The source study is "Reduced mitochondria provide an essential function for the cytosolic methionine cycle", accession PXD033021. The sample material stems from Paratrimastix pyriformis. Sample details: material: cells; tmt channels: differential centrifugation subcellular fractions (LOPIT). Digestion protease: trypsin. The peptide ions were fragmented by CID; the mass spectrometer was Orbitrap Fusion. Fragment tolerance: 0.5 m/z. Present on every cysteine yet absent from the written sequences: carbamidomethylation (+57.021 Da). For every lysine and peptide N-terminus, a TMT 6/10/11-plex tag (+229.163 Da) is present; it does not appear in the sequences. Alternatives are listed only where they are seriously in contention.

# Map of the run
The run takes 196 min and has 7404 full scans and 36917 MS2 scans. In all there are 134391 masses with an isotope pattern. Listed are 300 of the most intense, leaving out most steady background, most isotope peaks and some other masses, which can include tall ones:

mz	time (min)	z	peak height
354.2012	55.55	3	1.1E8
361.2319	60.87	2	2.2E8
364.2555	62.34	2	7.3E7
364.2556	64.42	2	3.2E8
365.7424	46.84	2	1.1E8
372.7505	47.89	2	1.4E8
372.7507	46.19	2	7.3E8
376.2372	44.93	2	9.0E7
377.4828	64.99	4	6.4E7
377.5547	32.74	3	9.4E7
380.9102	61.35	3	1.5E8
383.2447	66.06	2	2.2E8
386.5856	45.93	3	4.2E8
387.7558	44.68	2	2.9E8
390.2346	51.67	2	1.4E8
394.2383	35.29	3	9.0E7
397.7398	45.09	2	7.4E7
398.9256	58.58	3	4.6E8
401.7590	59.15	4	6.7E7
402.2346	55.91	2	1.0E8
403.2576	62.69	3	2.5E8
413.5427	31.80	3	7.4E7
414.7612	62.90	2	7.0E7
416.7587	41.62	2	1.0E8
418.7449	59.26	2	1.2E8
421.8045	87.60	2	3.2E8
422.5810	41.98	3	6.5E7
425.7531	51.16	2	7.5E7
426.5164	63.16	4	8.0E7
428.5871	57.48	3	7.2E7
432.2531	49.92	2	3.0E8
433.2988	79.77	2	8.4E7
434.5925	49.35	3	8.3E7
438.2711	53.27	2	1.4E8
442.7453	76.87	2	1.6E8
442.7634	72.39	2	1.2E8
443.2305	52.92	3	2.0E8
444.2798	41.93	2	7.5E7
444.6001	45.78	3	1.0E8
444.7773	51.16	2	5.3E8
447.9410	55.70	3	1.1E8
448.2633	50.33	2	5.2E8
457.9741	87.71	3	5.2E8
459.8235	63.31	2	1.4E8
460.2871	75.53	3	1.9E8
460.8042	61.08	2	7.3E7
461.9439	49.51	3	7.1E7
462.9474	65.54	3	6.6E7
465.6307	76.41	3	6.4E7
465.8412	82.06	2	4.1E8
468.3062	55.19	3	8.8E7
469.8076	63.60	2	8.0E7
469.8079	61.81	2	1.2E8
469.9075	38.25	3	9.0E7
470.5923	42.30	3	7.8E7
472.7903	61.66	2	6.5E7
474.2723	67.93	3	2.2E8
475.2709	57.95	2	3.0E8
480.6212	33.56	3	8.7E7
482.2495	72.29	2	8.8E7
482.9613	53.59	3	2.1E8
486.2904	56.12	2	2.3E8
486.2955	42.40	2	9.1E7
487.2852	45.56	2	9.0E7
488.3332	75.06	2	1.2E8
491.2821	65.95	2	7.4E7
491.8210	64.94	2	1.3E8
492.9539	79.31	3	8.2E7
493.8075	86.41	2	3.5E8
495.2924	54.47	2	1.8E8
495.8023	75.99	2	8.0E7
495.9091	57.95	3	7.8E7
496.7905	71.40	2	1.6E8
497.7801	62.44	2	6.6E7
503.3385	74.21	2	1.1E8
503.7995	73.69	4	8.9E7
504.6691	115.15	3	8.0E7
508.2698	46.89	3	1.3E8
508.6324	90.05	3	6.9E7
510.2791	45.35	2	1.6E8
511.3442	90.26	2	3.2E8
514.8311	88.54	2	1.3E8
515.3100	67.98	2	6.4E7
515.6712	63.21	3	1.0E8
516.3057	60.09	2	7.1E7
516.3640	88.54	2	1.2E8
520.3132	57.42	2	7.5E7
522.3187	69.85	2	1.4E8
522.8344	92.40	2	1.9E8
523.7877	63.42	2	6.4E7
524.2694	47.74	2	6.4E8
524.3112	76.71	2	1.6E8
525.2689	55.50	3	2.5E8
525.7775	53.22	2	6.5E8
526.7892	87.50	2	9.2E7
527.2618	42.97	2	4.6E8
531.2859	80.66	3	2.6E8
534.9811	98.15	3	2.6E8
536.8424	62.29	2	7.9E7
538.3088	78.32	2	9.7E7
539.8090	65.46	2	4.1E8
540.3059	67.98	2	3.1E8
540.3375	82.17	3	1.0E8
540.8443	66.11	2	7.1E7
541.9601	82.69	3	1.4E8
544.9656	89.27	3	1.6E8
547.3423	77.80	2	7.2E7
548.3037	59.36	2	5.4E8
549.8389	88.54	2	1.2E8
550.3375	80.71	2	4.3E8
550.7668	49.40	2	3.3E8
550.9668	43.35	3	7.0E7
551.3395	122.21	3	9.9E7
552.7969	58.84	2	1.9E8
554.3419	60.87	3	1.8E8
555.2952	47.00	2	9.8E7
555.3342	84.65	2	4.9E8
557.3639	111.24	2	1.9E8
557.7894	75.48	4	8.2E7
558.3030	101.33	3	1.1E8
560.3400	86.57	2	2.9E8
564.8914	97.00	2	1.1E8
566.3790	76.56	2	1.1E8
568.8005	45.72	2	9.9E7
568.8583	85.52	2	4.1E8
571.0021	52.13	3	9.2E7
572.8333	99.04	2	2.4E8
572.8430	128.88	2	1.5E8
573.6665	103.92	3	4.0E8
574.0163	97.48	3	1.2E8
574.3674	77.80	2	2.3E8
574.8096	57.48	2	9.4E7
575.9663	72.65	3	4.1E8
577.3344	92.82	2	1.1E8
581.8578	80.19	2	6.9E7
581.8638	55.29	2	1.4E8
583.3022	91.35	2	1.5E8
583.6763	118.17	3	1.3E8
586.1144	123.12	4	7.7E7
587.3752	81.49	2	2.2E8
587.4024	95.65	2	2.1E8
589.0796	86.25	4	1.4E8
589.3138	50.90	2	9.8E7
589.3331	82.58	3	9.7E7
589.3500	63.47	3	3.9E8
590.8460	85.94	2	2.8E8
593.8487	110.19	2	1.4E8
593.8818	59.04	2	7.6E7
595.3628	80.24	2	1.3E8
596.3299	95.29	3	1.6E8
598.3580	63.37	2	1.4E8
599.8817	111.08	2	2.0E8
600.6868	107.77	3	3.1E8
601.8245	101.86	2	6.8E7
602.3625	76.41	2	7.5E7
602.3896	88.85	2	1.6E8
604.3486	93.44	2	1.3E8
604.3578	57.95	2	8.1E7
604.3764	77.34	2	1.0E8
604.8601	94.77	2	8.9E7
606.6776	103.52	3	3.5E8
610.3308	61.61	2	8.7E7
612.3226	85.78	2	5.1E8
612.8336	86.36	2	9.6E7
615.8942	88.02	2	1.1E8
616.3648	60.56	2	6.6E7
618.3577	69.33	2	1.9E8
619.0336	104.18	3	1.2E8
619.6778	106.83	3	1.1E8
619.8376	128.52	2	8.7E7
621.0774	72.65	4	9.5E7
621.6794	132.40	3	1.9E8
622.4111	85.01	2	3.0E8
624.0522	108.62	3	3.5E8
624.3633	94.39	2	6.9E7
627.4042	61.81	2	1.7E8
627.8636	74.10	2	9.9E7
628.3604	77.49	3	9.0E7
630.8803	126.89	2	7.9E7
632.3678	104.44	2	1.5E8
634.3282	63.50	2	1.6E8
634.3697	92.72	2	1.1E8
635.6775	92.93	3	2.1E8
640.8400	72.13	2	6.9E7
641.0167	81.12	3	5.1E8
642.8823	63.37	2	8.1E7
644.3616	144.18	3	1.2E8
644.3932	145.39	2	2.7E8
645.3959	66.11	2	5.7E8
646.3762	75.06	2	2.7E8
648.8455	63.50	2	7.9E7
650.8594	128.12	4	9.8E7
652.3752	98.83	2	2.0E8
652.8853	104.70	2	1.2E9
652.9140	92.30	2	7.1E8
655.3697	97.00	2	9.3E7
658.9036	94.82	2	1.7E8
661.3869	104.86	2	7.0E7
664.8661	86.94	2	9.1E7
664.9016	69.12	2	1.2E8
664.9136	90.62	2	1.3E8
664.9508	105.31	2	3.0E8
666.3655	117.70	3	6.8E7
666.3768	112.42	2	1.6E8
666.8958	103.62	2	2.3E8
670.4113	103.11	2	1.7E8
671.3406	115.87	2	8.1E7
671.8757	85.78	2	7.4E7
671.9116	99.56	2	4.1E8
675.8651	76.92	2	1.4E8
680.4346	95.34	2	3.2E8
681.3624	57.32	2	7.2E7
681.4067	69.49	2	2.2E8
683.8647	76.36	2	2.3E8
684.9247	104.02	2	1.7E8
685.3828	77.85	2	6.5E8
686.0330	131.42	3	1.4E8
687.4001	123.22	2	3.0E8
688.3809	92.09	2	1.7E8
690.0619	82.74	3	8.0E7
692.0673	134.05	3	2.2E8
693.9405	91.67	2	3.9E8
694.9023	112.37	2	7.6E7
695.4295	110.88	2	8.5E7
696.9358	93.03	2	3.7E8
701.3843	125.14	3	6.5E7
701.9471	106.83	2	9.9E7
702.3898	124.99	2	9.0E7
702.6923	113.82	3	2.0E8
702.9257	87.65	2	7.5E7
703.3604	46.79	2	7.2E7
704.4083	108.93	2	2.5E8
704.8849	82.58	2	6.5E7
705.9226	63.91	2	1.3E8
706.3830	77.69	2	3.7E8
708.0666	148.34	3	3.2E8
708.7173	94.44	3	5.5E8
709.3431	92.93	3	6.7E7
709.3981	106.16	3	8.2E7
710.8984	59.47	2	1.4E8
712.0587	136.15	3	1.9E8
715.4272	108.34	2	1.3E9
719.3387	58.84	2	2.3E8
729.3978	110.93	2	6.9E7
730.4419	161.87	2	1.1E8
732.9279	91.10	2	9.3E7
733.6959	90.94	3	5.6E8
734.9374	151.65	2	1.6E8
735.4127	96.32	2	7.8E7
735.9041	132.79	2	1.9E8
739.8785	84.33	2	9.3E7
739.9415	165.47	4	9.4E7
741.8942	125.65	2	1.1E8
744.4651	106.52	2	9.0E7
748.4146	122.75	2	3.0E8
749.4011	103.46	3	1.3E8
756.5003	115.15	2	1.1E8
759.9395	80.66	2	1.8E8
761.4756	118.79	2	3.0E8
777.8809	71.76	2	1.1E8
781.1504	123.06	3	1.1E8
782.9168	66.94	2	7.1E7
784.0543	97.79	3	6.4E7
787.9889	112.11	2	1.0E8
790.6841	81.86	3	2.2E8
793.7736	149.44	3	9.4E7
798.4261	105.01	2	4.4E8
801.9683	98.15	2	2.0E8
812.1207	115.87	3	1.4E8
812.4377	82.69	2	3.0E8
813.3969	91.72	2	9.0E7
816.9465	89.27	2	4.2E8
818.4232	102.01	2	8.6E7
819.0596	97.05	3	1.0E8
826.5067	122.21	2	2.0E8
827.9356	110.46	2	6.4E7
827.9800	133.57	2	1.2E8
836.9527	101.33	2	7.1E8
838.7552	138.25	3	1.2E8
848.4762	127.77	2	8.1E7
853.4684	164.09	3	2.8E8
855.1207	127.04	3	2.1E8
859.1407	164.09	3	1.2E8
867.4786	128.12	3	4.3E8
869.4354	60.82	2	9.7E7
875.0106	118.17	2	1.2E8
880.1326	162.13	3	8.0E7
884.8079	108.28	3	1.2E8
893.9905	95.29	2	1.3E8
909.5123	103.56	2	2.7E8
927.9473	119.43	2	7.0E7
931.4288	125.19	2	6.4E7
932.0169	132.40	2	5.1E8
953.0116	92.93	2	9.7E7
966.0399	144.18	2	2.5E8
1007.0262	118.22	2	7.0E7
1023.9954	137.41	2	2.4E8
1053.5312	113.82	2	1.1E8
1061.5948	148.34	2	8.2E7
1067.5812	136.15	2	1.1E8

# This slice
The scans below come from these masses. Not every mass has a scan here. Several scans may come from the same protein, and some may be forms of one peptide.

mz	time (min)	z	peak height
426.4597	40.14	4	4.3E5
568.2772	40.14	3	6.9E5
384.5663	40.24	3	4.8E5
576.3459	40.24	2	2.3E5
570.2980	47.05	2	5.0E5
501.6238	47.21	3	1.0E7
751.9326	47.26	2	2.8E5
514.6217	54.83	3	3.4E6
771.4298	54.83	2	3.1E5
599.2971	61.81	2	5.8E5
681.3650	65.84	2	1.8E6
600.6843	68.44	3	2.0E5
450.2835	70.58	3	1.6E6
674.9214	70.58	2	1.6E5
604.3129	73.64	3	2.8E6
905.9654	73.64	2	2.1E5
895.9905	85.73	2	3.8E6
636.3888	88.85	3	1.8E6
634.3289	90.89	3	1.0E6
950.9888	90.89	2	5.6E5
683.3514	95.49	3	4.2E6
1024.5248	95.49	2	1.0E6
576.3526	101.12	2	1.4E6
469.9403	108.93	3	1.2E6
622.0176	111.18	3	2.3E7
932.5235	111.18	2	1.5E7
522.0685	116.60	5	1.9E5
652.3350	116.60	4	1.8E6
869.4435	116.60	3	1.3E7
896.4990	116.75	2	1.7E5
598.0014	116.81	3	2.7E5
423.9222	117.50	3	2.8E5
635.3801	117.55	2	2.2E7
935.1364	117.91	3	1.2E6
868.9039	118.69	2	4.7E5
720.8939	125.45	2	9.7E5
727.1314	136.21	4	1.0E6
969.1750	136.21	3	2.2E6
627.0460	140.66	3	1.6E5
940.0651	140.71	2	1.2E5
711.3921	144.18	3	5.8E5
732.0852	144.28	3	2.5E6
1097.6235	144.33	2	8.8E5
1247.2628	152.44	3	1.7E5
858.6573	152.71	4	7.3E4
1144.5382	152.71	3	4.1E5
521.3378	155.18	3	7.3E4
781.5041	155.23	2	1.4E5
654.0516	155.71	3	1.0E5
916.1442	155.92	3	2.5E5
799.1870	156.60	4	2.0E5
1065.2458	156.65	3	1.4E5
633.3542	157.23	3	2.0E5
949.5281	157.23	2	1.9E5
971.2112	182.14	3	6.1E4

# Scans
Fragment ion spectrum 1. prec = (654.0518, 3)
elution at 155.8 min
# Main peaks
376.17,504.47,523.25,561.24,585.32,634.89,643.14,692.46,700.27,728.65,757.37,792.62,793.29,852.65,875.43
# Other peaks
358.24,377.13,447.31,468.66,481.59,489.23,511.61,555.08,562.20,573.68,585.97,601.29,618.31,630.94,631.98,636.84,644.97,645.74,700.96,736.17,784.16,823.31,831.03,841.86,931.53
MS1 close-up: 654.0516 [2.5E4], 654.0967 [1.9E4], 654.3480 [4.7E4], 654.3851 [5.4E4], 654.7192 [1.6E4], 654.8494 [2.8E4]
What each peak is: 376.17 y1 +K; 447.31 y2 +A; 504.47 y3 +G; 561.24 y4 +G; 692.46 y5 +M; 555.08 y9^2; 852.65 b6; 585.32 b9^2 +LGM(ox); 634.89 b10^2 +V; 757.37 b13^2 +MGG; 793.29 b14^2 +A; 358.24 y1-H2O; 784.16 b14-H2O^2; 377.13 y1 M+1; 562.20 y4 M+1
Possible sequences:
* LLDPALLGM(ox)VMGGAK: 90%
Protein: Pre-rrna-processing protein esf2 (PAPYR_1375, A0ABQ8UST1)

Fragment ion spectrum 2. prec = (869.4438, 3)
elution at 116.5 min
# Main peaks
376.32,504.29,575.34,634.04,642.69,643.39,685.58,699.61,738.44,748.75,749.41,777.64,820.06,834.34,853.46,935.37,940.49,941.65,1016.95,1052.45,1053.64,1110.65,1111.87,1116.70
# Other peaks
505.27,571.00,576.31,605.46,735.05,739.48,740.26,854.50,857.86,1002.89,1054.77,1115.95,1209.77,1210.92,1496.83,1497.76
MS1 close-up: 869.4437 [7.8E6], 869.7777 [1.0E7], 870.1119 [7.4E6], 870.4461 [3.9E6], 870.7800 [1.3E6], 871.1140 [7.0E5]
What each peak is: 376.32 y1 +K; 504.29 y2 +Q; 575.34 y3 +A; 738.44 y4 +Y; 853.46 y5 +D; 940.49 y6 +S; 1110.65 y8 +GI; 1209.77 y9 +V; 605.46 y9^2; 571.00 b7^2; 642.69 b9^2 +SG; 699.61 b10^2 +L; 1496.83 b11 +V; 748.75 b11^2; 777.64 b12^2 +G; 834.34 b13^2 +I; 935.37 b15^2 +SD; 1016.95 b16^2 +Y; 1052.45 b17^2 +A; 1115.95 b18^2 +Q; 634.04 b9-H2O^2; 505.27 y2 M+1; 576.31 y3 M+1; 739.48 y4 M+1; 854.50 y5 M+1; 941.65 y6 M+1; 1210.92 y9 M+1; 1497.76 b11 M+1
Possible sequences:
* DHEWVDESGLVGISDYAQK: 99%
Protein: Glycine cleavage system H protein (PAPYR_640, B0F467)

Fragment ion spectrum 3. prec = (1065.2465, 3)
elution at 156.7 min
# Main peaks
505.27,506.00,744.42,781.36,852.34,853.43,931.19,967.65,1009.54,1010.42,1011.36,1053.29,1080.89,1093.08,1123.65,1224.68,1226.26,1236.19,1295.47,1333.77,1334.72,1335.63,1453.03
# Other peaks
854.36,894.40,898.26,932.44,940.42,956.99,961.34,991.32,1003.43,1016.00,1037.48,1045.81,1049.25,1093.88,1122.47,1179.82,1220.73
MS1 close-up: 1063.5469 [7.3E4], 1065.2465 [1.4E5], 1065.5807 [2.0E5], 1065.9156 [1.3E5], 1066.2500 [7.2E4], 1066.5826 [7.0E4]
What each peak is: 744.42 y5; 1009.54 y8 +PPA; 505.27 y8^2; 1080.89 y9 +A; 1179.82 y10 +V; 931.19 y17^2; 1010.42 b7; 1123.65 b8 +L; 1220.73 b9 +P; 1333.77 b10 +I; 1093.08 b19^2 or y20^2; 1011.36 b7 M+1; 1334.72 b10 M+1
Possible sequences:
* LTDFGSCLPIPTGPDDVVAPPAPGTIK: 90%
Protein: AGC protein kinase (PAPYR_9440, A0ABQ8U8F0)

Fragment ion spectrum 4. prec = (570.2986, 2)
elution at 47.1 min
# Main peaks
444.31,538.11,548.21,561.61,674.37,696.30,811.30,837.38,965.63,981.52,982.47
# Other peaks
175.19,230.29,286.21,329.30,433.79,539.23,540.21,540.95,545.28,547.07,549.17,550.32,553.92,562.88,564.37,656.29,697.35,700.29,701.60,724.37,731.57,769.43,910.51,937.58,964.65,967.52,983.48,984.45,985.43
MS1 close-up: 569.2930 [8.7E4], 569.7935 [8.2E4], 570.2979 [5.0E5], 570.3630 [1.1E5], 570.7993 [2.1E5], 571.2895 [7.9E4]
What each peak is: 175.19 y1 +R; 696.30 y5; 811.30 y6 +D; 329.30 b1 +V; 444.31 b2 +D; 674.37 b4 +ET; 837.38 b5 +Y; 965.63 b6 +Q; 286.21 y2-NH3; 656.29 b4-H2O; 545.28 a3; 937.58 a6; 561.61 prec-H2O^2; 697.35 y5 M+1
Possible sequences:
* VDETYQR: 75%
* another sequence or form: 25%
Protein: Uncharacterized protein (PAPYR_13322, A0ABQ8U0H6), if the peptide is right

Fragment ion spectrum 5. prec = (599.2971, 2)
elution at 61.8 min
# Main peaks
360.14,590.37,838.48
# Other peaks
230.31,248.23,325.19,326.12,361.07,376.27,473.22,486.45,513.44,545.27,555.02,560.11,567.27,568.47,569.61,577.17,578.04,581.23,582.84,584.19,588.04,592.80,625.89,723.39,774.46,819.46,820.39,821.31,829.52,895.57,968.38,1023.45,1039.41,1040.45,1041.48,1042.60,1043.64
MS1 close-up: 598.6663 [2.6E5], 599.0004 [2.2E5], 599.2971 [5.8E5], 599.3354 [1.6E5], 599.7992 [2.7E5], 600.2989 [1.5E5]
What each peak is: 360.14 y3 +GQR; 473.22 b2 +GW; 723.39 b4 +SY; 838.48 b5 +D; 1023.45 b7 +GQ; 820.39 b5-H2O; 590.37 prec-H2O^2; 361.07 y3 M+1; 821.31 b5-H2O M+1
Possible sequences:
* GWSYDGQR: 99%
Protein: Coronin (PAPYR_8225, A0ABQ8UB24)

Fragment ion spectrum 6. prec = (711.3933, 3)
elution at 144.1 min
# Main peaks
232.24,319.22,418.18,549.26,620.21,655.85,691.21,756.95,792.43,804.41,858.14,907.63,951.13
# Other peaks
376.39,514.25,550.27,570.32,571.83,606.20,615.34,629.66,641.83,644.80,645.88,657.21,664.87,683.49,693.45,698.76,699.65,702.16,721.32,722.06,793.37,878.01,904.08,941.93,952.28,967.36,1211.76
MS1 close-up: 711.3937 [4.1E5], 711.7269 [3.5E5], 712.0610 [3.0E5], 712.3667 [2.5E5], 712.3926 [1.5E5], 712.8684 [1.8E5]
What each peak is: 232.24 y2 +GR; 319.22 y3 +S; 418.18 y4 +V; 549.26 y5 +M; 620.21 y6 +A; 691.21 y7 +A; 804.41 y8 +L; 570.32 b3 +QVL; 683.49 b4 +L; 615.34 b9^2; 664.87 b10^2 +V; 721.32 b11^2 +L; 756.95 b12^2 +A; 792.43 b13^2 +A; 858.14 b14^2 +M; 907.63 b15^2 +V; 951.13 b16^2 +S; 1211.76 b9-H2O; 606.20 b9-H2O^2; 655.85 b10-H2O^2; 941.93 b16-H2O^2; 550.27 y5 M+1
Possible sequences:
* QVLLSQEDSVLAAMVSGR: 99%
Protein: K+ channel tetramerization subfamily protein (PAPYR_6096, A0ABQ8ULB0)

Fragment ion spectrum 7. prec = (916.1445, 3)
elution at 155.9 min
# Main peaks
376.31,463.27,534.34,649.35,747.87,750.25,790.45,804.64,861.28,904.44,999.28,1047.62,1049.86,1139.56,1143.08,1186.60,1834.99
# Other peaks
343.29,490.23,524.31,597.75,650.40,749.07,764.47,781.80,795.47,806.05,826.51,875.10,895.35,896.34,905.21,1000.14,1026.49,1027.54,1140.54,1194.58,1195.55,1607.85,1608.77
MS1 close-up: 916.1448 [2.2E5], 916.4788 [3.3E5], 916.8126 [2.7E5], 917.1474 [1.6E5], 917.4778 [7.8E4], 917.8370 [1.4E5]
What each peak is: 376.31 y1 +K; 463.27 y2 +S; 534.34 y3 +A; 649.35 y4 +D; 750.25 y5 +T; 1026.49 y7 +IY; 1139.56 y8 +L; 343.29 b1 +I; 490.23 b2 +F; 764.47 b4 +CN; 1047.62 b7 +PDA; 524.31 b7^2; 1194.58 b8 +F; 597.75 b8^2; 747.87 b11^2 +QDG; 1607.85 b12 +I; 804.64 b12^2; 999.28 b15^2 +LIY; 1049.86 b16^2 +T; 895.35 y6-H2O; 795.47 b12-H2O^2; 861.28 b13^2 or b5; 896.34 y6-H2O M+1; 1027.54 y7 M+1; 1140.54 y8 M+1; 1195.55 b8 M+1; 1608.77 b12 M+1
Possible sequences:
* IFCNPDAFQDGILIYTDASK: 99%
Protein: Uncharacterized protein (PAPYR_7, A0ABQ8UVB7)

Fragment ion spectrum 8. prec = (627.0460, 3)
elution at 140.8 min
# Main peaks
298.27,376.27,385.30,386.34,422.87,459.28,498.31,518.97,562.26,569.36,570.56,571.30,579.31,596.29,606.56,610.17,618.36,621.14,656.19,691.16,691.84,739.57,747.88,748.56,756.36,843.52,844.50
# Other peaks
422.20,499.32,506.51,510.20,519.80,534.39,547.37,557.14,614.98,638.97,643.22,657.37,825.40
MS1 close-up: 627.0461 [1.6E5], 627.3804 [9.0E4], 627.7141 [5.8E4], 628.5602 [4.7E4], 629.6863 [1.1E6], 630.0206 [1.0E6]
What each peak is: 385.30 y3 +PIR; 498.31 y4 +L; 569.36 y5 +A; 739.57 y7 +LG; 518.97 y10^2 +PAE; 756.36 b6; 843.52 b7 +S; 506.51 b9^2 +PA; 571.30 b10^2 +E; 656.19 b12^2 +LG; 691.84 b13^2 +A; 747.88 b14^2 +L; 621.14 prec-H2O^3; 386.34 y3 M+1; 499.32 y4 M+1; 844.50 b7 M+1
Possible sequences:
* AALSALSPAELGALPIR: 90%
Protein: Myb-like domain-containing protein (PAPYR_1903, A0ABQ8UVJ3)

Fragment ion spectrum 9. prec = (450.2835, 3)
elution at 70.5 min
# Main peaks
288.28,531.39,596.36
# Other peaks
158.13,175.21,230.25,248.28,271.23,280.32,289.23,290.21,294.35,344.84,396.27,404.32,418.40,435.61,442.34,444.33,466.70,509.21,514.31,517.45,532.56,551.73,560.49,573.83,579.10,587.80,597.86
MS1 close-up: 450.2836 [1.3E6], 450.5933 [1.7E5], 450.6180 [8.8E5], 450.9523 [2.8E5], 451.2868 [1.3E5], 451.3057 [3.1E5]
What each peak is: 175.21 y1 +R; 288.28 y2 +L; 514.31 y4 +PE; 418.40 b3^2 +KTF; 531.39 b5^2 +PE
Possible sequences:
* KTFPELR: 99%
Protein: Rhamnogalacturonan II specific xylosyltransferase (PAPYR_10052, A0ABQ8UCM2)

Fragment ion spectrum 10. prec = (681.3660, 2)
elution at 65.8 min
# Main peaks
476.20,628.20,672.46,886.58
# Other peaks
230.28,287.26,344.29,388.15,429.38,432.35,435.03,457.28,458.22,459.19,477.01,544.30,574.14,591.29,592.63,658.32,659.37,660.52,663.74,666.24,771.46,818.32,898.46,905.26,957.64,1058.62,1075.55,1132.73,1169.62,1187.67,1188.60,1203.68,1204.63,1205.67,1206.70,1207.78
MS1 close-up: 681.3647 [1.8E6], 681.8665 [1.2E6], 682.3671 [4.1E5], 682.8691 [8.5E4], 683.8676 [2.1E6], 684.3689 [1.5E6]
What each peak is: 476.20 y4; 591.29 y5 +D; 818.32 y7 +NL; 905.26 y8 +S; 1075.55 y10 +GL; 344.29 b2 +GG; 457.28 b3 +L; 544.30 b4 +S; 658.32 b5 +N; 771.46 b6 +L; 886.58 b7 +D; 957.64 b8 +A; 1058.62 b9 +T; 1187.67 b10 +E; 388.15 y3-NH3; 574.14 y5-NH3; 1169.62 b10-H2O; 429.38 a3; 672.46 prec-H2O^2; 477.01 y4 M+1; 1188.60 b10 M+1
Possible sequences:
* GGLSNLDATER: 99%
Protein: tRNA(His) guanylyltransferase (PAPYR_9458, A0ABQ8UFG1)

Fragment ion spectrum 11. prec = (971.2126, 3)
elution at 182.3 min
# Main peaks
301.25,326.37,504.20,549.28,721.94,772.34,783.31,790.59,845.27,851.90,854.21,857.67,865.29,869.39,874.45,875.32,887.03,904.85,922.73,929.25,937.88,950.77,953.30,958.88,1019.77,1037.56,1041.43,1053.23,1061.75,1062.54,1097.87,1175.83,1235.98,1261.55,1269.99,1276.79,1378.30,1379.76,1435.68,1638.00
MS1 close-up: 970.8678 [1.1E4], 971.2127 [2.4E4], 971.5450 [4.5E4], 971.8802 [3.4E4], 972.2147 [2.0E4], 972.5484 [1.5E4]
What each peak is: none made
Possible sequences: none found

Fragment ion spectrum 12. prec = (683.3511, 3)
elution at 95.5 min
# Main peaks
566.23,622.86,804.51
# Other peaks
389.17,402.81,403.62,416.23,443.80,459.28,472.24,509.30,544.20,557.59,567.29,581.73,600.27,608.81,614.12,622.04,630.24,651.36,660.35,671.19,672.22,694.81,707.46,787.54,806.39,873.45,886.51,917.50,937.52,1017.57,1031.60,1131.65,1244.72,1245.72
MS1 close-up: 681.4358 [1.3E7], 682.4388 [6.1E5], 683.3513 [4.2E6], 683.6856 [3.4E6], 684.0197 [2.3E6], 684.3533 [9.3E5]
What each peak is: 707.46 y5; 804.51 y6 +P; 402.81 y6^2; 1031.60 y8 +NI; 660.35 b4; 886.51 b6 +PE; 443.80 b6^2; 1017.57 b7 +M; 509.30 b7^2; 1131.65 b8 +N; 566.23 b8^2; 1244.72 b9 +I; 622.86 b9^2; 873.45 b13^2; 1245.72 b9 M+1
Possible sequences:
* TQSNPEMNIPYQLQR: 99%
Protein: Ubiquitin carboxyl-terminal hydrolase 47 (PAPYR_2406, A0ABQ8UQC4)

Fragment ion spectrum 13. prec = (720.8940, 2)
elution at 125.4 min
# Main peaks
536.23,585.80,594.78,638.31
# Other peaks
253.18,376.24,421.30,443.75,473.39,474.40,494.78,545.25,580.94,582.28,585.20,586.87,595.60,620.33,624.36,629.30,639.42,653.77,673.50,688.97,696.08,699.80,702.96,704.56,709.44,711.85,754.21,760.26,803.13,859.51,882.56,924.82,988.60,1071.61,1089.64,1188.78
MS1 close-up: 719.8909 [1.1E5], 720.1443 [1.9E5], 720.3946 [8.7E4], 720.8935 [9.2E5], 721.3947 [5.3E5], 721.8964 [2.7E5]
What each peak is: 253.18 y2 +SF; 673.50 b4; 859.51 b6 +SV; 988.60 b7 +E; 1089.64 b8 +T; 1188.78 b9 +V; 1071.61 b8-H2O; 711.85 prec-H2O^2
Possible sequences:
* LTQTSVETVSF: 90%
Protein: Coronin (PAPYR_8225, A0ABQ8UB24)

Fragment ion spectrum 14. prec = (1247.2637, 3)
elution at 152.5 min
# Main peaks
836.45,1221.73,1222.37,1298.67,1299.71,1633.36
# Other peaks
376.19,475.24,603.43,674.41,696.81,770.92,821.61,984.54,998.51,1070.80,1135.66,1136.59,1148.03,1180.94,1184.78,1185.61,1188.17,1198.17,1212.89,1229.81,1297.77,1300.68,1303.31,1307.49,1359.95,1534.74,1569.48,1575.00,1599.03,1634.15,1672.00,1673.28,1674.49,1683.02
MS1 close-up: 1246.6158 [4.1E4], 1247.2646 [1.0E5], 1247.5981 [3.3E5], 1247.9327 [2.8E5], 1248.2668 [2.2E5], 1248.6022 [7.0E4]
What each peak is: 376.19 y1 +K; 603.43 y4 +GAV; 674.41 y5 +A; 821.61 y6 +F; 984.54 y7 +Y; 1575.00 y13; 1672.00 y14 +P; 836.45 y14^2; 1221.73 y21^2; 1303.31 y22^2 +Y; 1359.95 y23^2 +L; 1135.66 b8; 1298.67 b9 +Y; 1569.48 b26^2; 1633.36 b28^2 +GA; 1683.02 b29^2 +V; 475.24 y2 or a3; 1136.59 b8 M+1; 1299.71 b9 M+1
Possible sequences:
* ADSFQEDLYPETNDDVPAMTSAEYFAGAVK: 90%
Protein: Coronin (PAPYR_8225, A0ABQ8UB24)

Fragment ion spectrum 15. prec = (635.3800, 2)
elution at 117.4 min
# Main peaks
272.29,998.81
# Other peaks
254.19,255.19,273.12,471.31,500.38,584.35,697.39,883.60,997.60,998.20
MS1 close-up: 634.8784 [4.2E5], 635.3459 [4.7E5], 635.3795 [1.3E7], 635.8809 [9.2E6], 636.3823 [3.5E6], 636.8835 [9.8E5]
What each peak is: 272.29 y2 +PR; 471.31 b2 +QI; 584.35 b3 +L; 697.39 b4 +L; 883.60 b5 +W; 998.81 b6 +D; 254.19 y2-H2O
Possible sequences:
* QILLWDPR: 99%
Protein: Coronin (PAPYR_8225, A0ABQ8UB24)

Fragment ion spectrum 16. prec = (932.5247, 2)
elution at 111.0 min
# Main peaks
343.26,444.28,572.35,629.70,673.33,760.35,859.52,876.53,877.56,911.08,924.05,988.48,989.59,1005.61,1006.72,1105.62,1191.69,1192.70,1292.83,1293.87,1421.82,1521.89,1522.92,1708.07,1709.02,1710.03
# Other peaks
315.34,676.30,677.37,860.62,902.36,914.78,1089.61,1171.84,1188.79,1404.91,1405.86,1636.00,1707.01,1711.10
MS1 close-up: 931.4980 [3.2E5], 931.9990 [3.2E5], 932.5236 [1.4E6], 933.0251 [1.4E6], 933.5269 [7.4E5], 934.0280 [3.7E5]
Relative to scan 13, the neutral mass is about 423.26 Da heavier. The peaks in common include scan 13's b4, b6, b8 and b9. Shifted by that mass: scan 13's y2 to 676.30 (y6 here).
What each peak is: 676.30 y6; 876.53 y8 +TV; 1005.61 y9 +E; 1191.69 y11 +SV; 1292.83 y12 +T; 444.28 b2 +LT; 572.35 b3 +Q; 673.33 b4 +T; 760.35 b5 +S; 859.52 b6 +V; 1089.61 b8 +ET; 1188.79 b9 +V; 1405.86 b11-NH3; 315.34 a1; 343.26 y3 or b1; 988.48 b7 or y9-NH3; 1521.89 y14 or b12; 860.62 b6 M+1
Possible sequences:
* LTQTSVETVSFVAPR: 99%
Protein: Coronin (PAPYR_8225, A0ABQ8UB24)

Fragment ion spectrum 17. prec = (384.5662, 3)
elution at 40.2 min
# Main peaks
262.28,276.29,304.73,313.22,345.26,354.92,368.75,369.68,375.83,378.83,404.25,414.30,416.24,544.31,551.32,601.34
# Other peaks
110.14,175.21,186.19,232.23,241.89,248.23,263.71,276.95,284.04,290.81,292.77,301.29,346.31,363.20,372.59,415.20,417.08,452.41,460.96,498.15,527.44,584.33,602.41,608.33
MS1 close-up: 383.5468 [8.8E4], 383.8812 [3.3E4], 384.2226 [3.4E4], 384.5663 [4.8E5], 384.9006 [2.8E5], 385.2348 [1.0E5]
What each peak is: 175.21 y1 +R; 232.23 y2 +G; 345.26 y3 +L; 416.24 y4 +A; 544.31 y5 +Q; 601.34 y6 +G; 414.30 b2 +AL; 551.32 b3 +H; 276.29 b3^2; 608.33 b4 +G; 304.73 b4^2; 368.75 b5^2 +Q; 404.25 b6^2 +A; 460.96 b7^2 +L; 263.71 y5-H2O^2; 584.33 y6-NH3; 301.29 y6^2 or b1; 378.83 prec-H2O^3; 110.14 H immonium; 415.20 b2 M+1; 417.08 y4 M+1; 602.41 y6 M+1
Possible sequences:
* ALHGQALGR: 99%
Protein: Myb-like domain-containing protein (PAPYR_1903, A0ABQ8UVJ3)

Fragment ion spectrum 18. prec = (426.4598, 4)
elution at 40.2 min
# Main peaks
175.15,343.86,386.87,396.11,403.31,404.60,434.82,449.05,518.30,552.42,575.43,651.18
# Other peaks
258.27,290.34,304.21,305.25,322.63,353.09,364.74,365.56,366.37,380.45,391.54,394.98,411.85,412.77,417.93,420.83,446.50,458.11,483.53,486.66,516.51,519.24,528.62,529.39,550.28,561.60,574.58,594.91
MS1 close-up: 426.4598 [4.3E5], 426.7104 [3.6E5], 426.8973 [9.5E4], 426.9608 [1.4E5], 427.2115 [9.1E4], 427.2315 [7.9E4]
What each peak is: 175.15 y1 +R; 304.21 y2 +E; 403.31 y3 +V; 518.30 y4 +D; 404.60 y6^2 +CE; 594.91 y9^2 +PFH; 258.27 b2^2 +ER; 380.45 b4^2 +PF; 353.09 b6^3 +HC; 396.11 b7^3 +E; 651.18 b8^2 +D; 449.05 b5^2 or y10^3; 519.24 y4 M+1
Possible sequences:
* ERPFHCEDVER: 99%
Protein: Sister chromatid cohesion protein (PAPYR_11851, A0ABQ8U2Y3)

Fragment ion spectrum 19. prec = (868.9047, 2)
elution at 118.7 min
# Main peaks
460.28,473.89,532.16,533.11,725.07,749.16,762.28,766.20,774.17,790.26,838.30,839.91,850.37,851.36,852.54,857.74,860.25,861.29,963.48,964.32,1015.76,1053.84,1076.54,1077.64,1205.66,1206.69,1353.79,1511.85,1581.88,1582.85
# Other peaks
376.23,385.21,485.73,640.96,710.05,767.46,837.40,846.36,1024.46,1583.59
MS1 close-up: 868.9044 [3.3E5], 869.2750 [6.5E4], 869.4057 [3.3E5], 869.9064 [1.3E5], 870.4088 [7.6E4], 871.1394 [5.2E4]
What each peak is: 385.21 y4; 532.16 y5 +F; 774.17 y7 +LE; 460.28 b2 +DD; 749.16 b4 +CE; 850.37 b5 +T; 963.48 b6 +L; 1076.54 b7 +L; 1205.66 b8 +E; 1581.88 b12; 485.73 y9-H2O^2; 860.25 prec-H2O^2
Possible sequences:
* DDCETLLEFTGAH: 99%
Protein: K+ channel tetramerization subfamily protein (PAPYR_6096, A0ABQ8ULB0)

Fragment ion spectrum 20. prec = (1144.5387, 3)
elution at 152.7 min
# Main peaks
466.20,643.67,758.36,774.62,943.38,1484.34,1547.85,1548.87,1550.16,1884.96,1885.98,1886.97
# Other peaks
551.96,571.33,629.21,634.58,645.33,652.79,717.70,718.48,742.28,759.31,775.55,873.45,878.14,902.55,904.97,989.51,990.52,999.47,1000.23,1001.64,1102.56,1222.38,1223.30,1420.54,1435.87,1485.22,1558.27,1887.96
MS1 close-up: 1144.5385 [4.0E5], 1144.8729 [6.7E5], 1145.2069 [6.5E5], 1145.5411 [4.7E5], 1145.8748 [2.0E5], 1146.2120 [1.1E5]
What each peak is: 466.20 y4; 629.21 y5 +Y; 742.28 y6 +L; 902.55 y7 +C; 989.51 y8 +S; 1884.96 y15; 943.38 y15^2; 999.47 y16^2 +I; 1558.27 y27^2; 645.33 b4; 758.36 b5 +I; 873.45 b6 +D; 1001.64 b7 +Q; 1547.85 b13; 774.62 b13^2; 1222.38 b20^2; 551.96 y9^2 or b8^2; 759.31 b5 M+1
Possible sequences:
* SQTVIDQTGSGMIPYYDEDLSCLYFGSR: 99%
Protein: Coronin (PAPYR_8225, A0ABQ8UB24)

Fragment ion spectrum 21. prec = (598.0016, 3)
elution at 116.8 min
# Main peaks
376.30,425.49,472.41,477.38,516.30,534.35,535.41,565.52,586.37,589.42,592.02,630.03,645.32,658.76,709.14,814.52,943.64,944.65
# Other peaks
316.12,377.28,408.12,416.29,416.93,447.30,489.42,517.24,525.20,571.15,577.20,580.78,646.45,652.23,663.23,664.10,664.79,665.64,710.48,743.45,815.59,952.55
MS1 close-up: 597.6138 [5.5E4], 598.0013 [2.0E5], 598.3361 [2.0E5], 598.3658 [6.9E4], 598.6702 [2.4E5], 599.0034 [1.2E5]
What each peak is: 376.30 y1 +K; 477.38 y2 +T; 534.35 y3 +G; 425.49 y5^2 +WE; 525.20 y7^2 +AE; 743.45 b5; 814.52 b6 +A; 408.12 b6^2; 943.64 b7 +E; 472.41 b7^2; 565.52 b8^2 +W; 630.03 b9^2 +E; 658.76 b10^2 +G; 709.14 b11^2 +T; 645.32 y4-H2O; 416.29 a2; 592.02 prec-H2O^3; 377.28 y1 M+1; 535.41 y3 M+1; 815.59 b6 M+1; 944.65 b7 M+1
Possible sequences:
* LTGELAEWEGTK: 99%
Protein: Ubiquitin carboxyl-terminal hydrolase 47 (PAPYR_2406, A0ABQ8UQC4)

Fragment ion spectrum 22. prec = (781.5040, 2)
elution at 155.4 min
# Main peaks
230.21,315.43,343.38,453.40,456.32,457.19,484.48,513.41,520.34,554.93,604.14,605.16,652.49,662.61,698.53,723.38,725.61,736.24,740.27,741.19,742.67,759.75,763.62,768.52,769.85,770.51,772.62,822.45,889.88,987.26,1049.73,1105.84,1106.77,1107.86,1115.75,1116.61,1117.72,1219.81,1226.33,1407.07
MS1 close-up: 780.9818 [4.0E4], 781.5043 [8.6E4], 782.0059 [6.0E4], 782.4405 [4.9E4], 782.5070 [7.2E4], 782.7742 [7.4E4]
What each peak is: 1049.73 y11; 1106.77 y12 +G; 1219.81 y13 +L; 343.38 b1 +L; 456.32 b2 +L; 513.41 b3 +G; 1105.84 b9; 652.49 y7-NH3; 315.43 a1; 723.38 y8-NH3 or b5; 822.45 y9-NH3 or b6; 772.62 prec-H2O^2; 1107.86 y12 M+1
Possible sequences:
* LLGPLVALVPGAGR: 90%
Protein: Uncharacterized protein (PAPYR_205, A0ABQ8V1M0)

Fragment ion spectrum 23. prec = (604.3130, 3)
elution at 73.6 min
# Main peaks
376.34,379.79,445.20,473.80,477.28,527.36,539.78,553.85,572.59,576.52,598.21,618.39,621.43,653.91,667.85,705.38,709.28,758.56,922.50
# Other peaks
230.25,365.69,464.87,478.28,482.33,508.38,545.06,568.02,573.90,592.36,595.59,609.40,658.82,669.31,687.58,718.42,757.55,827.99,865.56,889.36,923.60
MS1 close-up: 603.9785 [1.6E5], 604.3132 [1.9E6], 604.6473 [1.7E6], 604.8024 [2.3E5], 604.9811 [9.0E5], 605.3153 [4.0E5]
What each peak is: 376.34 y1 +K; 477.28 y2 +T; 576.52 y3 +V; 705.38 y4 +E; 865.56 y5 +C; 922.50 y6 +G; 527.36 y7^2 +M; 621.43 b3 +YID; 758.56 b4 +H; 379.79 b4^2; 889.36 b5 +M; 445.20 b5^2; 553.85 b7^2 +GC; 618.39 b8^2 +E; 667.85 b9^2 +V; 718.42 b10^2 +T; 687.58 y4-H2O; 464.87 b6-H2O^2; 545.06 b7-H2O^2; 609.40 b8-H2O^2; 658.82 b9-H2O^2; 473.80 b6^2 or y10^3; 478.28 y2 M+1; 923.60 y6 M+1
Possible sequences:
* YIDHMGCEVTK: 99%
Protein: Coronin (PAPYR_8225, A0ABQ8UB24)

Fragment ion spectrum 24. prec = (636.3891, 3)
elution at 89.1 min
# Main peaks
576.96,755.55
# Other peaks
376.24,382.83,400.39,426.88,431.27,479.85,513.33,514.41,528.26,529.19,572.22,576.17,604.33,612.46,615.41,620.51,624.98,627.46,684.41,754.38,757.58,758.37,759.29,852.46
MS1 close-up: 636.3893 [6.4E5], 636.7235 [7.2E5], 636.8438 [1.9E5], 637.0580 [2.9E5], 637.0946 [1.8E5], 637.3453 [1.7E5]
What each peak is: 431.27 y6^2; 479.85 y7^2 +P; 528.26 y8^2 +P; 576.96 y9^2 +P; 755.55 b6
Possible sequences:
* LAAQAAPPPPPPPPK: 99%
Protein: Mitochondrial import inner membrane translocase subunit TIM22 (PAPYR_9, M4QSK9)

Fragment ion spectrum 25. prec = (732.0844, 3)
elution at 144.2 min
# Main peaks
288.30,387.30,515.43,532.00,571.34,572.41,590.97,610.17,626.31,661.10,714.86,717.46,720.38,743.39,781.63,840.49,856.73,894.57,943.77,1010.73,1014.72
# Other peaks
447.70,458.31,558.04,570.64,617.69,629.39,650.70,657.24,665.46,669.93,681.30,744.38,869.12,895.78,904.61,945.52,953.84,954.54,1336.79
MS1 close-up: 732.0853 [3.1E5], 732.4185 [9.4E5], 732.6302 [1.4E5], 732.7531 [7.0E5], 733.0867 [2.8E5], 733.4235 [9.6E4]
What each peak is: 288.30 y2 +LR; 387.30 y3 +V; 515.43 y5 +GA; 629.39 y6 +N; 743.39 y7 +N; 856.73 y8 +I; 943.77 y9 +S; 1014.72 y10 +A; 571.34 b3 +DLI; 781.63 b5 +PL; 894.57 b6 +L; 590.97 b9^2 +GND; 626.31 b10^2 +A; 669.93 b11^2 +S; 840.49 b14^2 +INN; 904.61 b16^2 +GA; 1010.73 b18^2 +VL; 617.69 b10-H2O^2; 661.10 b11-H2O^2; 717.46 b12-H2O^2; 458.31 y4 or b2; 650.70 y13^2 or b4-H2O; 869.12 y17^2 or b15^2; 572.41 b3 M+1; 744.38 y7 M+1
Possible sequences:
* DLIPLLGNDASINNGAVLR: 99%
Protein: EIF5-mimic protein (PAPYR_8504, A0ABQ8UFZ7)

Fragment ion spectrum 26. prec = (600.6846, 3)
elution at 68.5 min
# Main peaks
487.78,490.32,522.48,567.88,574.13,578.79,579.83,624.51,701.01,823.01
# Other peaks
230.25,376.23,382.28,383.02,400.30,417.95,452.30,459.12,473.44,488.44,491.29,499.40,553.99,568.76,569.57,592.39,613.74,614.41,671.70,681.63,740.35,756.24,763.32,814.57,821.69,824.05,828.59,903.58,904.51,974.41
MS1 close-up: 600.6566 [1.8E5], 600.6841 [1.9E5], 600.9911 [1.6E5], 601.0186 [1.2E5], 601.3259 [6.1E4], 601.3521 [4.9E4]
What each peak is: 400.30 y3 +PQR; 828.59 y5 +AK; 613.74 y9^2; 671.70 y10^2 +D; 459.12 b3 +GGD; 574.13 b4 +D; 522.48 b9^2; 701.01 b10^2 +K; 382.28 y3-H2O; 740.35 b11-H2O^2 or y4-NH3
Possible sequences:
* GGDDISVVAKPQR: 90%
Protein: Sister chromatid cohesion protein (PAPYR_11851, A0ABQ8U2Y3)

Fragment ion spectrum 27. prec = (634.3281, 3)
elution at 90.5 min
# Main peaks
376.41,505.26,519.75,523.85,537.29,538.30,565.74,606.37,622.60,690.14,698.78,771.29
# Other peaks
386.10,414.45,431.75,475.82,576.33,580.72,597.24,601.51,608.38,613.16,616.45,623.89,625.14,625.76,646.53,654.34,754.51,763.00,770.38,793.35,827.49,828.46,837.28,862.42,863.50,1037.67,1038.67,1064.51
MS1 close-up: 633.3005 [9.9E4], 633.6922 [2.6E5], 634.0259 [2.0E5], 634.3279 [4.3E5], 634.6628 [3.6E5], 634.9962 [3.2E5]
What each peak is: 376.41 y1 +K; 505.26 y2 +E; 576.33 y3 +A; 837.28 y5 +M(ox)N; 475.82 y6^2 +L; 793.35 b5; 1064.51 b8 +GTL; 606.37 b9^2 +M(ox); 698.78 b11^2 +NA; 523.85 b8-H2O^2; 597.24 b9-H2O^2; 654.34 b10-H2O^2; 754.51 b12-H2O^2; 690.14 y4 or b11-H2O^2
Possible sequences:
* DTAEFGTLM(ox)NAEK: 99%
Protein: Glycine cleavage system H protein (PAPYR_640, B0F467)

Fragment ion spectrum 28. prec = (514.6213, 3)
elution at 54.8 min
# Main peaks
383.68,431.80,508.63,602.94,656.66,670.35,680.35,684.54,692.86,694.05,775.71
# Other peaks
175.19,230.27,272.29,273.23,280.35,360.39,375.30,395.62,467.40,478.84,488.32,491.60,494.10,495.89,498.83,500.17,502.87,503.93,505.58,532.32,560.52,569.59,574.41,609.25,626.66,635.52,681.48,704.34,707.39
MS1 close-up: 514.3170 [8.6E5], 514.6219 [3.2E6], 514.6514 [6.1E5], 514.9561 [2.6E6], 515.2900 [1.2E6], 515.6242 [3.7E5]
What each peak is: 175.19 y1 +R; 395.62 y3 +GY; 508.63 y4 +L; 680.35 y6 +AT; 467.40 b4^2; 574.41 b6^2 +TL; 602.94 b7^2 +G; 684.54 b8^2 +Y; 681.48 y6 M+1
Possible sequences:
* KCDATLGYR: 99%
Protein: Ubiquitin carboxyl-terminal hydrolase 47 (PAPYR_2406, A0ABQ8UQC4)

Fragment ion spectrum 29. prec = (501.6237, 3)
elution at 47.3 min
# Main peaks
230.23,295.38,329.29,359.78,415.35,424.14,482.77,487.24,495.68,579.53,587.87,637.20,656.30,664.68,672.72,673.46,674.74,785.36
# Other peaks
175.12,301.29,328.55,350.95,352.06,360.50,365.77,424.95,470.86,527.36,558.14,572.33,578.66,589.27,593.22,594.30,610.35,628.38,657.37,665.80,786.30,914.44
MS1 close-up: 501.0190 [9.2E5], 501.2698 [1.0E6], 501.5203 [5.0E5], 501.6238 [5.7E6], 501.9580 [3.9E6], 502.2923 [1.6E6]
What each peak is: 175.12 y1 +R; 589.27 y3 +GK; 295.38 y3^2; 359.78 y4^2 +E; 424.14 y5^2 +E; 587.87 y8^2 +PTE; 329.29 b1 +V; 527.36 b3 +PT; 656.30 b4 +E; 328.55 b4^2; 785.36 b5 +E; 914.44 b6 +E; 664.68 b8^2 +GK; 572.33 y3-NH3; 350.95 y4-H2O^2; 415.35 y5-H2O^2; 301.29 a1; 495.68 prec-H2O^3; 657.37 b4 M+1; 786.30 b5 M+1
Possible sequences:
* VPTEEEGKR: 99%
Protein: Rhamnogalacturonan II specific xylosyltransferase (PAPYR_10052, A0ABQ8UCM2)

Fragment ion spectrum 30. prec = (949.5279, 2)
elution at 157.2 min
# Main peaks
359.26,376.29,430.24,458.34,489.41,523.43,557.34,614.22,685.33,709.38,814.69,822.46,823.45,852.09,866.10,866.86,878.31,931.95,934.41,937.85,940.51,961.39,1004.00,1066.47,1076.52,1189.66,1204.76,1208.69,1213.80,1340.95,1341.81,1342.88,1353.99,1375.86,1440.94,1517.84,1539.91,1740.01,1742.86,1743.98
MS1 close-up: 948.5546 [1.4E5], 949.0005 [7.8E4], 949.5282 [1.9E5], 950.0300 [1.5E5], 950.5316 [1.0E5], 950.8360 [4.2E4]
What each peak is: 376.29 y1 +K; 523.43 y2 +F; 709.38 y3 +W; 822.46 y4 +L; 937.85 y5 +D; 1066.47 y6 +E; 1213.80 y7 +F; 1341.81 y9 +GA; 1440.94 y10 +V; 1539.91 y11 +V; 359.26 b1 +E; 458.34 b2 +V; 557.34 b3 +V; 614.22 b4 +G; 685.33 b5 +A; 961.39 b7 +FE; 1076.52 b8 +D; 1189.66 b9 +L; 1375.86 b10 +W; 814.69 b6-H2O; 430.24 a2; 940.51 prec-H2O^2; 823.45 y4 M+1; 1342.88 y9 M+1
Possible sequences:
* EVVGAFEDLWFK: 99%
Protein: Sister chromatid cohesion protein (PAPYR_11851, A0ABQ8U2Y3)

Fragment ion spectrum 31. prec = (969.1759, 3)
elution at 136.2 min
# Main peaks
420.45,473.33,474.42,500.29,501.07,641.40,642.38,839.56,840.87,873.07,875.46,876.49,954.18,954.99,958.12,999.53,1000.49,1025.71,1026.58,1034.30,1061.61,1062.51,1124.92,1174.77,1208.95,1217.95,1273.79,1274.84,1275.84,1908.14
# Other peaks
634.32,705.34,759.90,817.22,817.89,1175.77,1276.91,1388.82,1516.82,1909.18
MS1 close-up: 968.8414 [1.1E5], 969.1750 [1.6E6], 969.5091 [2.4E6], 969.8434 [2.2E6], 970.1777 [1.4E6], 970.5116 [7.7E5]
What each peak is: 473.33 y2 +PK; 641.40 y4 +PA; 839.56 y6 +PT; 420.45 y6^2; 999.53 y7 +C; 500.29 y7^2; 759.90 y11^2; 817.22 y12^2 +N; 634.32 b3 +FQE; 705.34 b4 +A; 875.46 b6 +GL; 1061.61 b7 +W; 1174.77 b8 +L; 1273.79 b9 +V; 954.18 b14^2; 1034.30 b15^2 +C; 474.42 y2 M+1; 642.38 y4 M+1; 1175.77 b8 M+1
Possible sequences:
* FQEAGLWLVNQNNYCPTPAPK: 99%
Protein: Rhamnogalacturonan II specific xylosyltransferase (PAPYR_10052, A0ABQ8UCM2)

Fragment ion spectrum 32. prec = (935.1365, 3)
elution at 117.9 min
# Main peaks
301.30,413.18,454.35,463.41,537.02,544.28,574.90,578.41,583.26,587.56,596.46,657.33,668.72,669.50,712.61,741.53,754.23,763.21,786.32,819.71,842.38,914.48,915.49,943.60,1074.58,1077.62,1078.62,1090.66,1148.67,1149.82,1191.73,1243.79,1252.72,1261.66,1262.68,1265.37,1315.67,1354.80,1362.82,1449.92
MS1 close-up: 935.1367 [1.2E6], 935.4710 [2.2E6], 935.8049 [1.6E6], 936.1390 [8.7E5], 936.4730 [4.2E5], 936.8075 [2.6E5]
What each peak is: 413.18 y3 +HTR; 544.28 y4 +M; 657.33 y5 +L; 786.32 y6 +E; 914.48 y7 +Q; 1077.62 y8 +Y; 1148.67 y9 +A; 574.90 y9^2; 1261.66 y10 +I; 1362.82 y11 +T; 1449.92 y12 +S; 301.30 b1 +A; 583.26 b4 +PGQ; 741.53 b6 +TG; 842.38 b7 +T; 943.60 b8 +T; 1090.66 b9 +F; 1191.73 b10 +T; 1354.80 b11 +Y; 712.61 b12-H2O^2; 763.21 b13-H2O^2; 819.71 b14-H2O^2; 915.49 y7 M+1; 1078.62 y8 M+1; 1262.68 y10 M+1
Possible sequences:
* APGQTGTTFTYSTIAYQELMHTR: 99%
Protein: Rhamnogalacturonan II specific xylosyltransferase (PAPYR_10052, A0ABQ8UCM2)

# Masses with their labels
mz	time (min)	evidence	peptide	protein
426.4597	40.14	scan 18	ERPFHCEDVER	Sister chromatid cohesion protein (A0ABQ8U2Y3)
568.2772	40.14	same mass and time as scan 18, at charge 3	ERPFHCEDVER	Sister chromatid cohesion protein (A0ABQ8U2Y3)
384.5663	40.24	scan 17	ALHGQALGR	Myb-like domain-containing protein (A0ABQ8UVJ3)
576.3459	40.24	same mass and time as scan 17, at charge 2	ALHGQALGR	Myb-like domain-containing protein (A0ABQ8UVJ3)
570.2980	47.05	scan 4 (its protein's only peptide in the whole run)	VDETYQR (uncertain)	Uncharacterized protein (A0ABQ8U0H6), if the peptide is right (rests on one peptide)
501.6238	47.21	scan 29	VPTEEEGKR	Rhamnogalacturonan II specific xylosyltransferase (A0ABQ8UCM2)
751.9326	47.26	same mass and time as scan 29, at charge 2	VPTEEEGKR	Rhamnogalacturonan II specific xylosyltransferase (A0ABQ8UCM2)
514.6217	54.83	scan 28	KCDATLGYR	Ubiquitin carboxyl-terminal hydrolase 47 (A0ABQ8UQC4)
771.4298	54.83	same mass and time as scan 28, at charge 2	KCDATLGYR	Ubiquitin carboxyl-terminal hydrolase 47 (A0ABQ8UQC4)
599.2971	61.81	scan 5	GWSYDGQR	Coronin (A0ABQ8UB24)
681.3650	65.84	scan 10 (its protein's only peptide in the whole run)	GGLSNLDATER	tRNA(His) guanylyltransferase (A0ABQ8UFG1) (rests on one peptide)
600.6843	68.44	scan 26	GGDDISVVAKPQR	Sister chromatid cohesion protein (A0ABQ8U2Y3)
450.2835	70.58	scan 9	KTFPELR	Rhamnogalacturonan II specific xylosyltransferase (A0ABQ8UCM2)
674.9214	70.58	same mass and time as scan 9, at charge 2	KTFPELR	Rhamnogalacturonan II specific xylosyltransferase (A0ABQ8UCM2)
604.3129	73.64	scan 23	YIDHMGCEVTK	Coronin (A0ABQ8UB24)
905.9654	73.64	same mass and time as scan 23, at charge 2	YIDHMGCEVTK	Coronin (A0ABQ8UB24)
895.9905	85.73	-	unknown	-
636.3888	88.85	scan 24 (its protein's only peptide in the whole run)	LAAQAAPPPPPPPPK	Mitochondrial import inner membrane translocase subunit TIM22 (M4QSK9) (rests on one peptide)
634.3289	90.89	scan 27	DTAEFGTLM(ox)NAEK	Glycine cleavage system H protein (B0F467)
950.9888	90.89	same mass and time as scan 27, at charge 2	DTAEFGTLM(ox)NAEK	Glycine cleavage system H protein (B0F467)
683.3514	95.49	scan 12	TQSNPEMNIPYQLQR	Ubiquitin carboxyl-terminal hydrolase 47 (A0ABQ8UQC4)
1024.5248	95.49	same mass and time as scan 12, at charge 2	TQSNPEMNIPYQLQR	Ubiquitin carboxyl-terminal hydrolase 47 (A0ABQ8UQC4)
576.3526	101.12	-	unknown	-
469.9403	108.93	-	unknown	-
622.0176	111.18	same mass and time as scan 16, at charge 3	LTQTSVETVSFVAPR	Coronin (A0ABQ8UB24)
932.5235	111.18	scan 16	LTQTSVETVSFVAPR	Coronin (A0ABQ8UB24)
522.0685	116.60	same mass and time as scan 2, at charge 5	DHEWVDESGLVGISDYAQK	Glycine cleavage system H protein (B0F467)
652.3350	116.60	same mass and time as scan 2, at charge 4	DHEWVDESGLVGISDYAQK	Glycine cleavage system H protein (B0F467)
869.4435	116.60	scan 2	DHEWVDESGLVGISDYAQK	Glycine cleavage system H protein (B0F467)
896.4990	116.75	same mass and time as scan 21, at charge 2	LTGELAEWEGTK	Ubiquitin carboxyl-terminal hydrolase 47 (A0ABQ8UQC4)
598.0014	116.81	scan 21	LTGELAEWEGTK	Ubiquitin carboxyl-terminal hydrolase 47 (A0ABQ8UQC4)
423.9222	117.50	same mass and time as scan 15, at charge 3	QILLWDPR	Coronin (A0ABQ8UB24)
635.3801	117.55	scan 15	QILLWDPR	Coronin (A0ABQ8UB24)
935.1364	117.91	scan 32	APGQTGTTFTYSTIAYQELMHTR	Rhamnogalacturonan II specific xylosyltransferase (A0ABQ8UCM2)
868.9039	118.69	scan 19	DDCETLLEFTGAH	K+ channel tetramerization subfamily protein (A0ABQ8ULB0)
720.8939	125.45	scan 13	LTQTSVETVSF	Coronin (A0ABQ8UB24)
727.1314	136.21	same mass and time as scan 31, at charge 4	FQEAGLWLVNQNNYCPTPAPK	Rhamnogalacturonan II specific xylosyltransferase (A0ABQ8UCM2)
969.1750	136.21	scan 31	FQEAGLWLVNQNNYCPTPAPK	Rhamnogalacturonan II specific xylosyltransferase (A0ABQ8UCM2)
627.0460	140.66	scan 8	AALSALSPAELGALPIR	Myb-like domain-containing protein (A0ABQ8UVJ3)
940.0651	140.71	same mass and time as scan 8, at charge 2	AALSALSPAELGALPIR	Myb-like domain-containing protein (A0ABQ8UVJ3)
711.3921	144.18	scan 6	QVLLSQEDSVLAAMVSGR	K+ channel tetramerization subfamily protein (A0ABQ8ULB0)
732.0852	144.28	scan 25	DLIPLLGNDASINNGAVLR	EIF5-mimic protein (A0ABQ8UFZ7)
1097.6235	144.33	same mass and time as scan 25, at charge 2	DLIPLLGNDASINNGAVLR	EIF5-mimic protein (A0ABQ8UFZ7)
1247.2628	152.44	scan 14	ADSFQEDLYPETNDDVPAMTSAEYFAGAVK	Coronin (A0ABQ8UB24)
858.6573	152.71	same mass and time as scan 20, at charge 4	SQTVIDQTGSGMIPYYDEDLSCLYFGSR	Coronin (A0ABQ8UB24)
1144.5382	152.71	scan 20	SQTVIDQTGSGMIPYYDEDLSCLYFGSR	Coronin (A0ABQ8UB24)
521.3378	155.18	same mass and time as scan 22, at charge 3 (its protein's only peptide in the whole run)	LLGPLVALVPGAGR	Uncharacterized protein (A0ABQ8V1M0) (rests on one peptide)
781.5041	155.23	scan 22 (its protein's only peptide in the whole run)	LLGPLVALVPGAGR	Uncharacterized protein (A0ABQ8V1M0) (rests on one peptide)
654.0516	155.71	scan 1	LLDPALLGM(ox)VMGGAK	Pre-rrna-processing protein esf2 (A0ABQ8UST1)
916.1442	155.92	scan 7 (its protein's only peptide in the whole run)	IFCNPDAFQDGILIYTDASK	Uncharacterized protein (A0ABQ8UVB7) (rests on one peptide)
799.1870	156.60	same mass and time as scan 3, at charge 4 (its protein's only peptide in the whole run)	LTDFGSCLPIPTGPDDVVAPPAPGTIK	AGC protein kinase (A0ABQ8U8F0) (rests on one peptide)
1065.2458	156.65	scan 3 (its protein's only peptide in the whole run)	LTDFGSCLPIPTGPDDVVAPPAPGTIK	AGC protein kinase (A0ABQ8U8F0) (rests on one peptide)
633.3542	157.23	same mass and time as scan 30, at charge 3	EVVGAFEDLWFK	Sister chromatid cohesion protein (A0ABQ8U2Y3)
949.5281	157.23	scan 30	EVVGAFEDLWFK	Sister chromatid cohesion protein (A0ABQ8U2Y3)
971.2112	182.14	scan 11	unknown	-

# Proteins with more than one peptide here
- Scans 2 and 27: 2 peptides of Glycine cleavage system H protein (PAPYR_640, B0F467). These scans cover residues 28-46 and 120-132 of its 141 residues.
- Scans 5, 13, 14, 15, 16, 20 and 23: 7 peptides of Coronin (PAPYR_8225, A0ABQ8UB24). These scans cover residues 225-232, 288-295, 302-329, 368-378, 382-396 and 398-427 of its 513 residues.
- Scans 6 and 19: 2 peptides of K+ channel tetramerization subfamily protein (PAPYR_6096, A0ABQ8ULB0). These scans cover residues 47-64 and 132-144 of its 306 residues.
- Scans 8 and 17: 2 peptides of Myb-like domain-containing protein (PAPYR_1903, A0ABQ8UVJ3). These scans cover residues 252-268 and 2582-2590 of its 2915 residues.
- Scans 9, 29, 31 and 32: 4 peptides of Rhamnogalacturonan II specific xylosyltransferase (PAPYR_10052, A0ABQ8UCM2). These scans cover residues 648-656, 727-749, 858-864 and 907-927 of its 929 residues.
- Scans 12, 21 and 28: 3 peptides of Ubiquitin carboxyl-terminal hydrolase 47 (PAPYR_2406, A0ABQ8UQC4). These scans cover residues 457-471, 601-609 and 780-791 of its 1023 residues.
- Scans 18, 26 and 30: 3 peptides of Sister chromatid cohesion protein (PAPYR_11851, A0ABQ8U2Y3). These scans cover residues 1097-1108, 1998-2010 and 2456-2466 of its 2592 residues.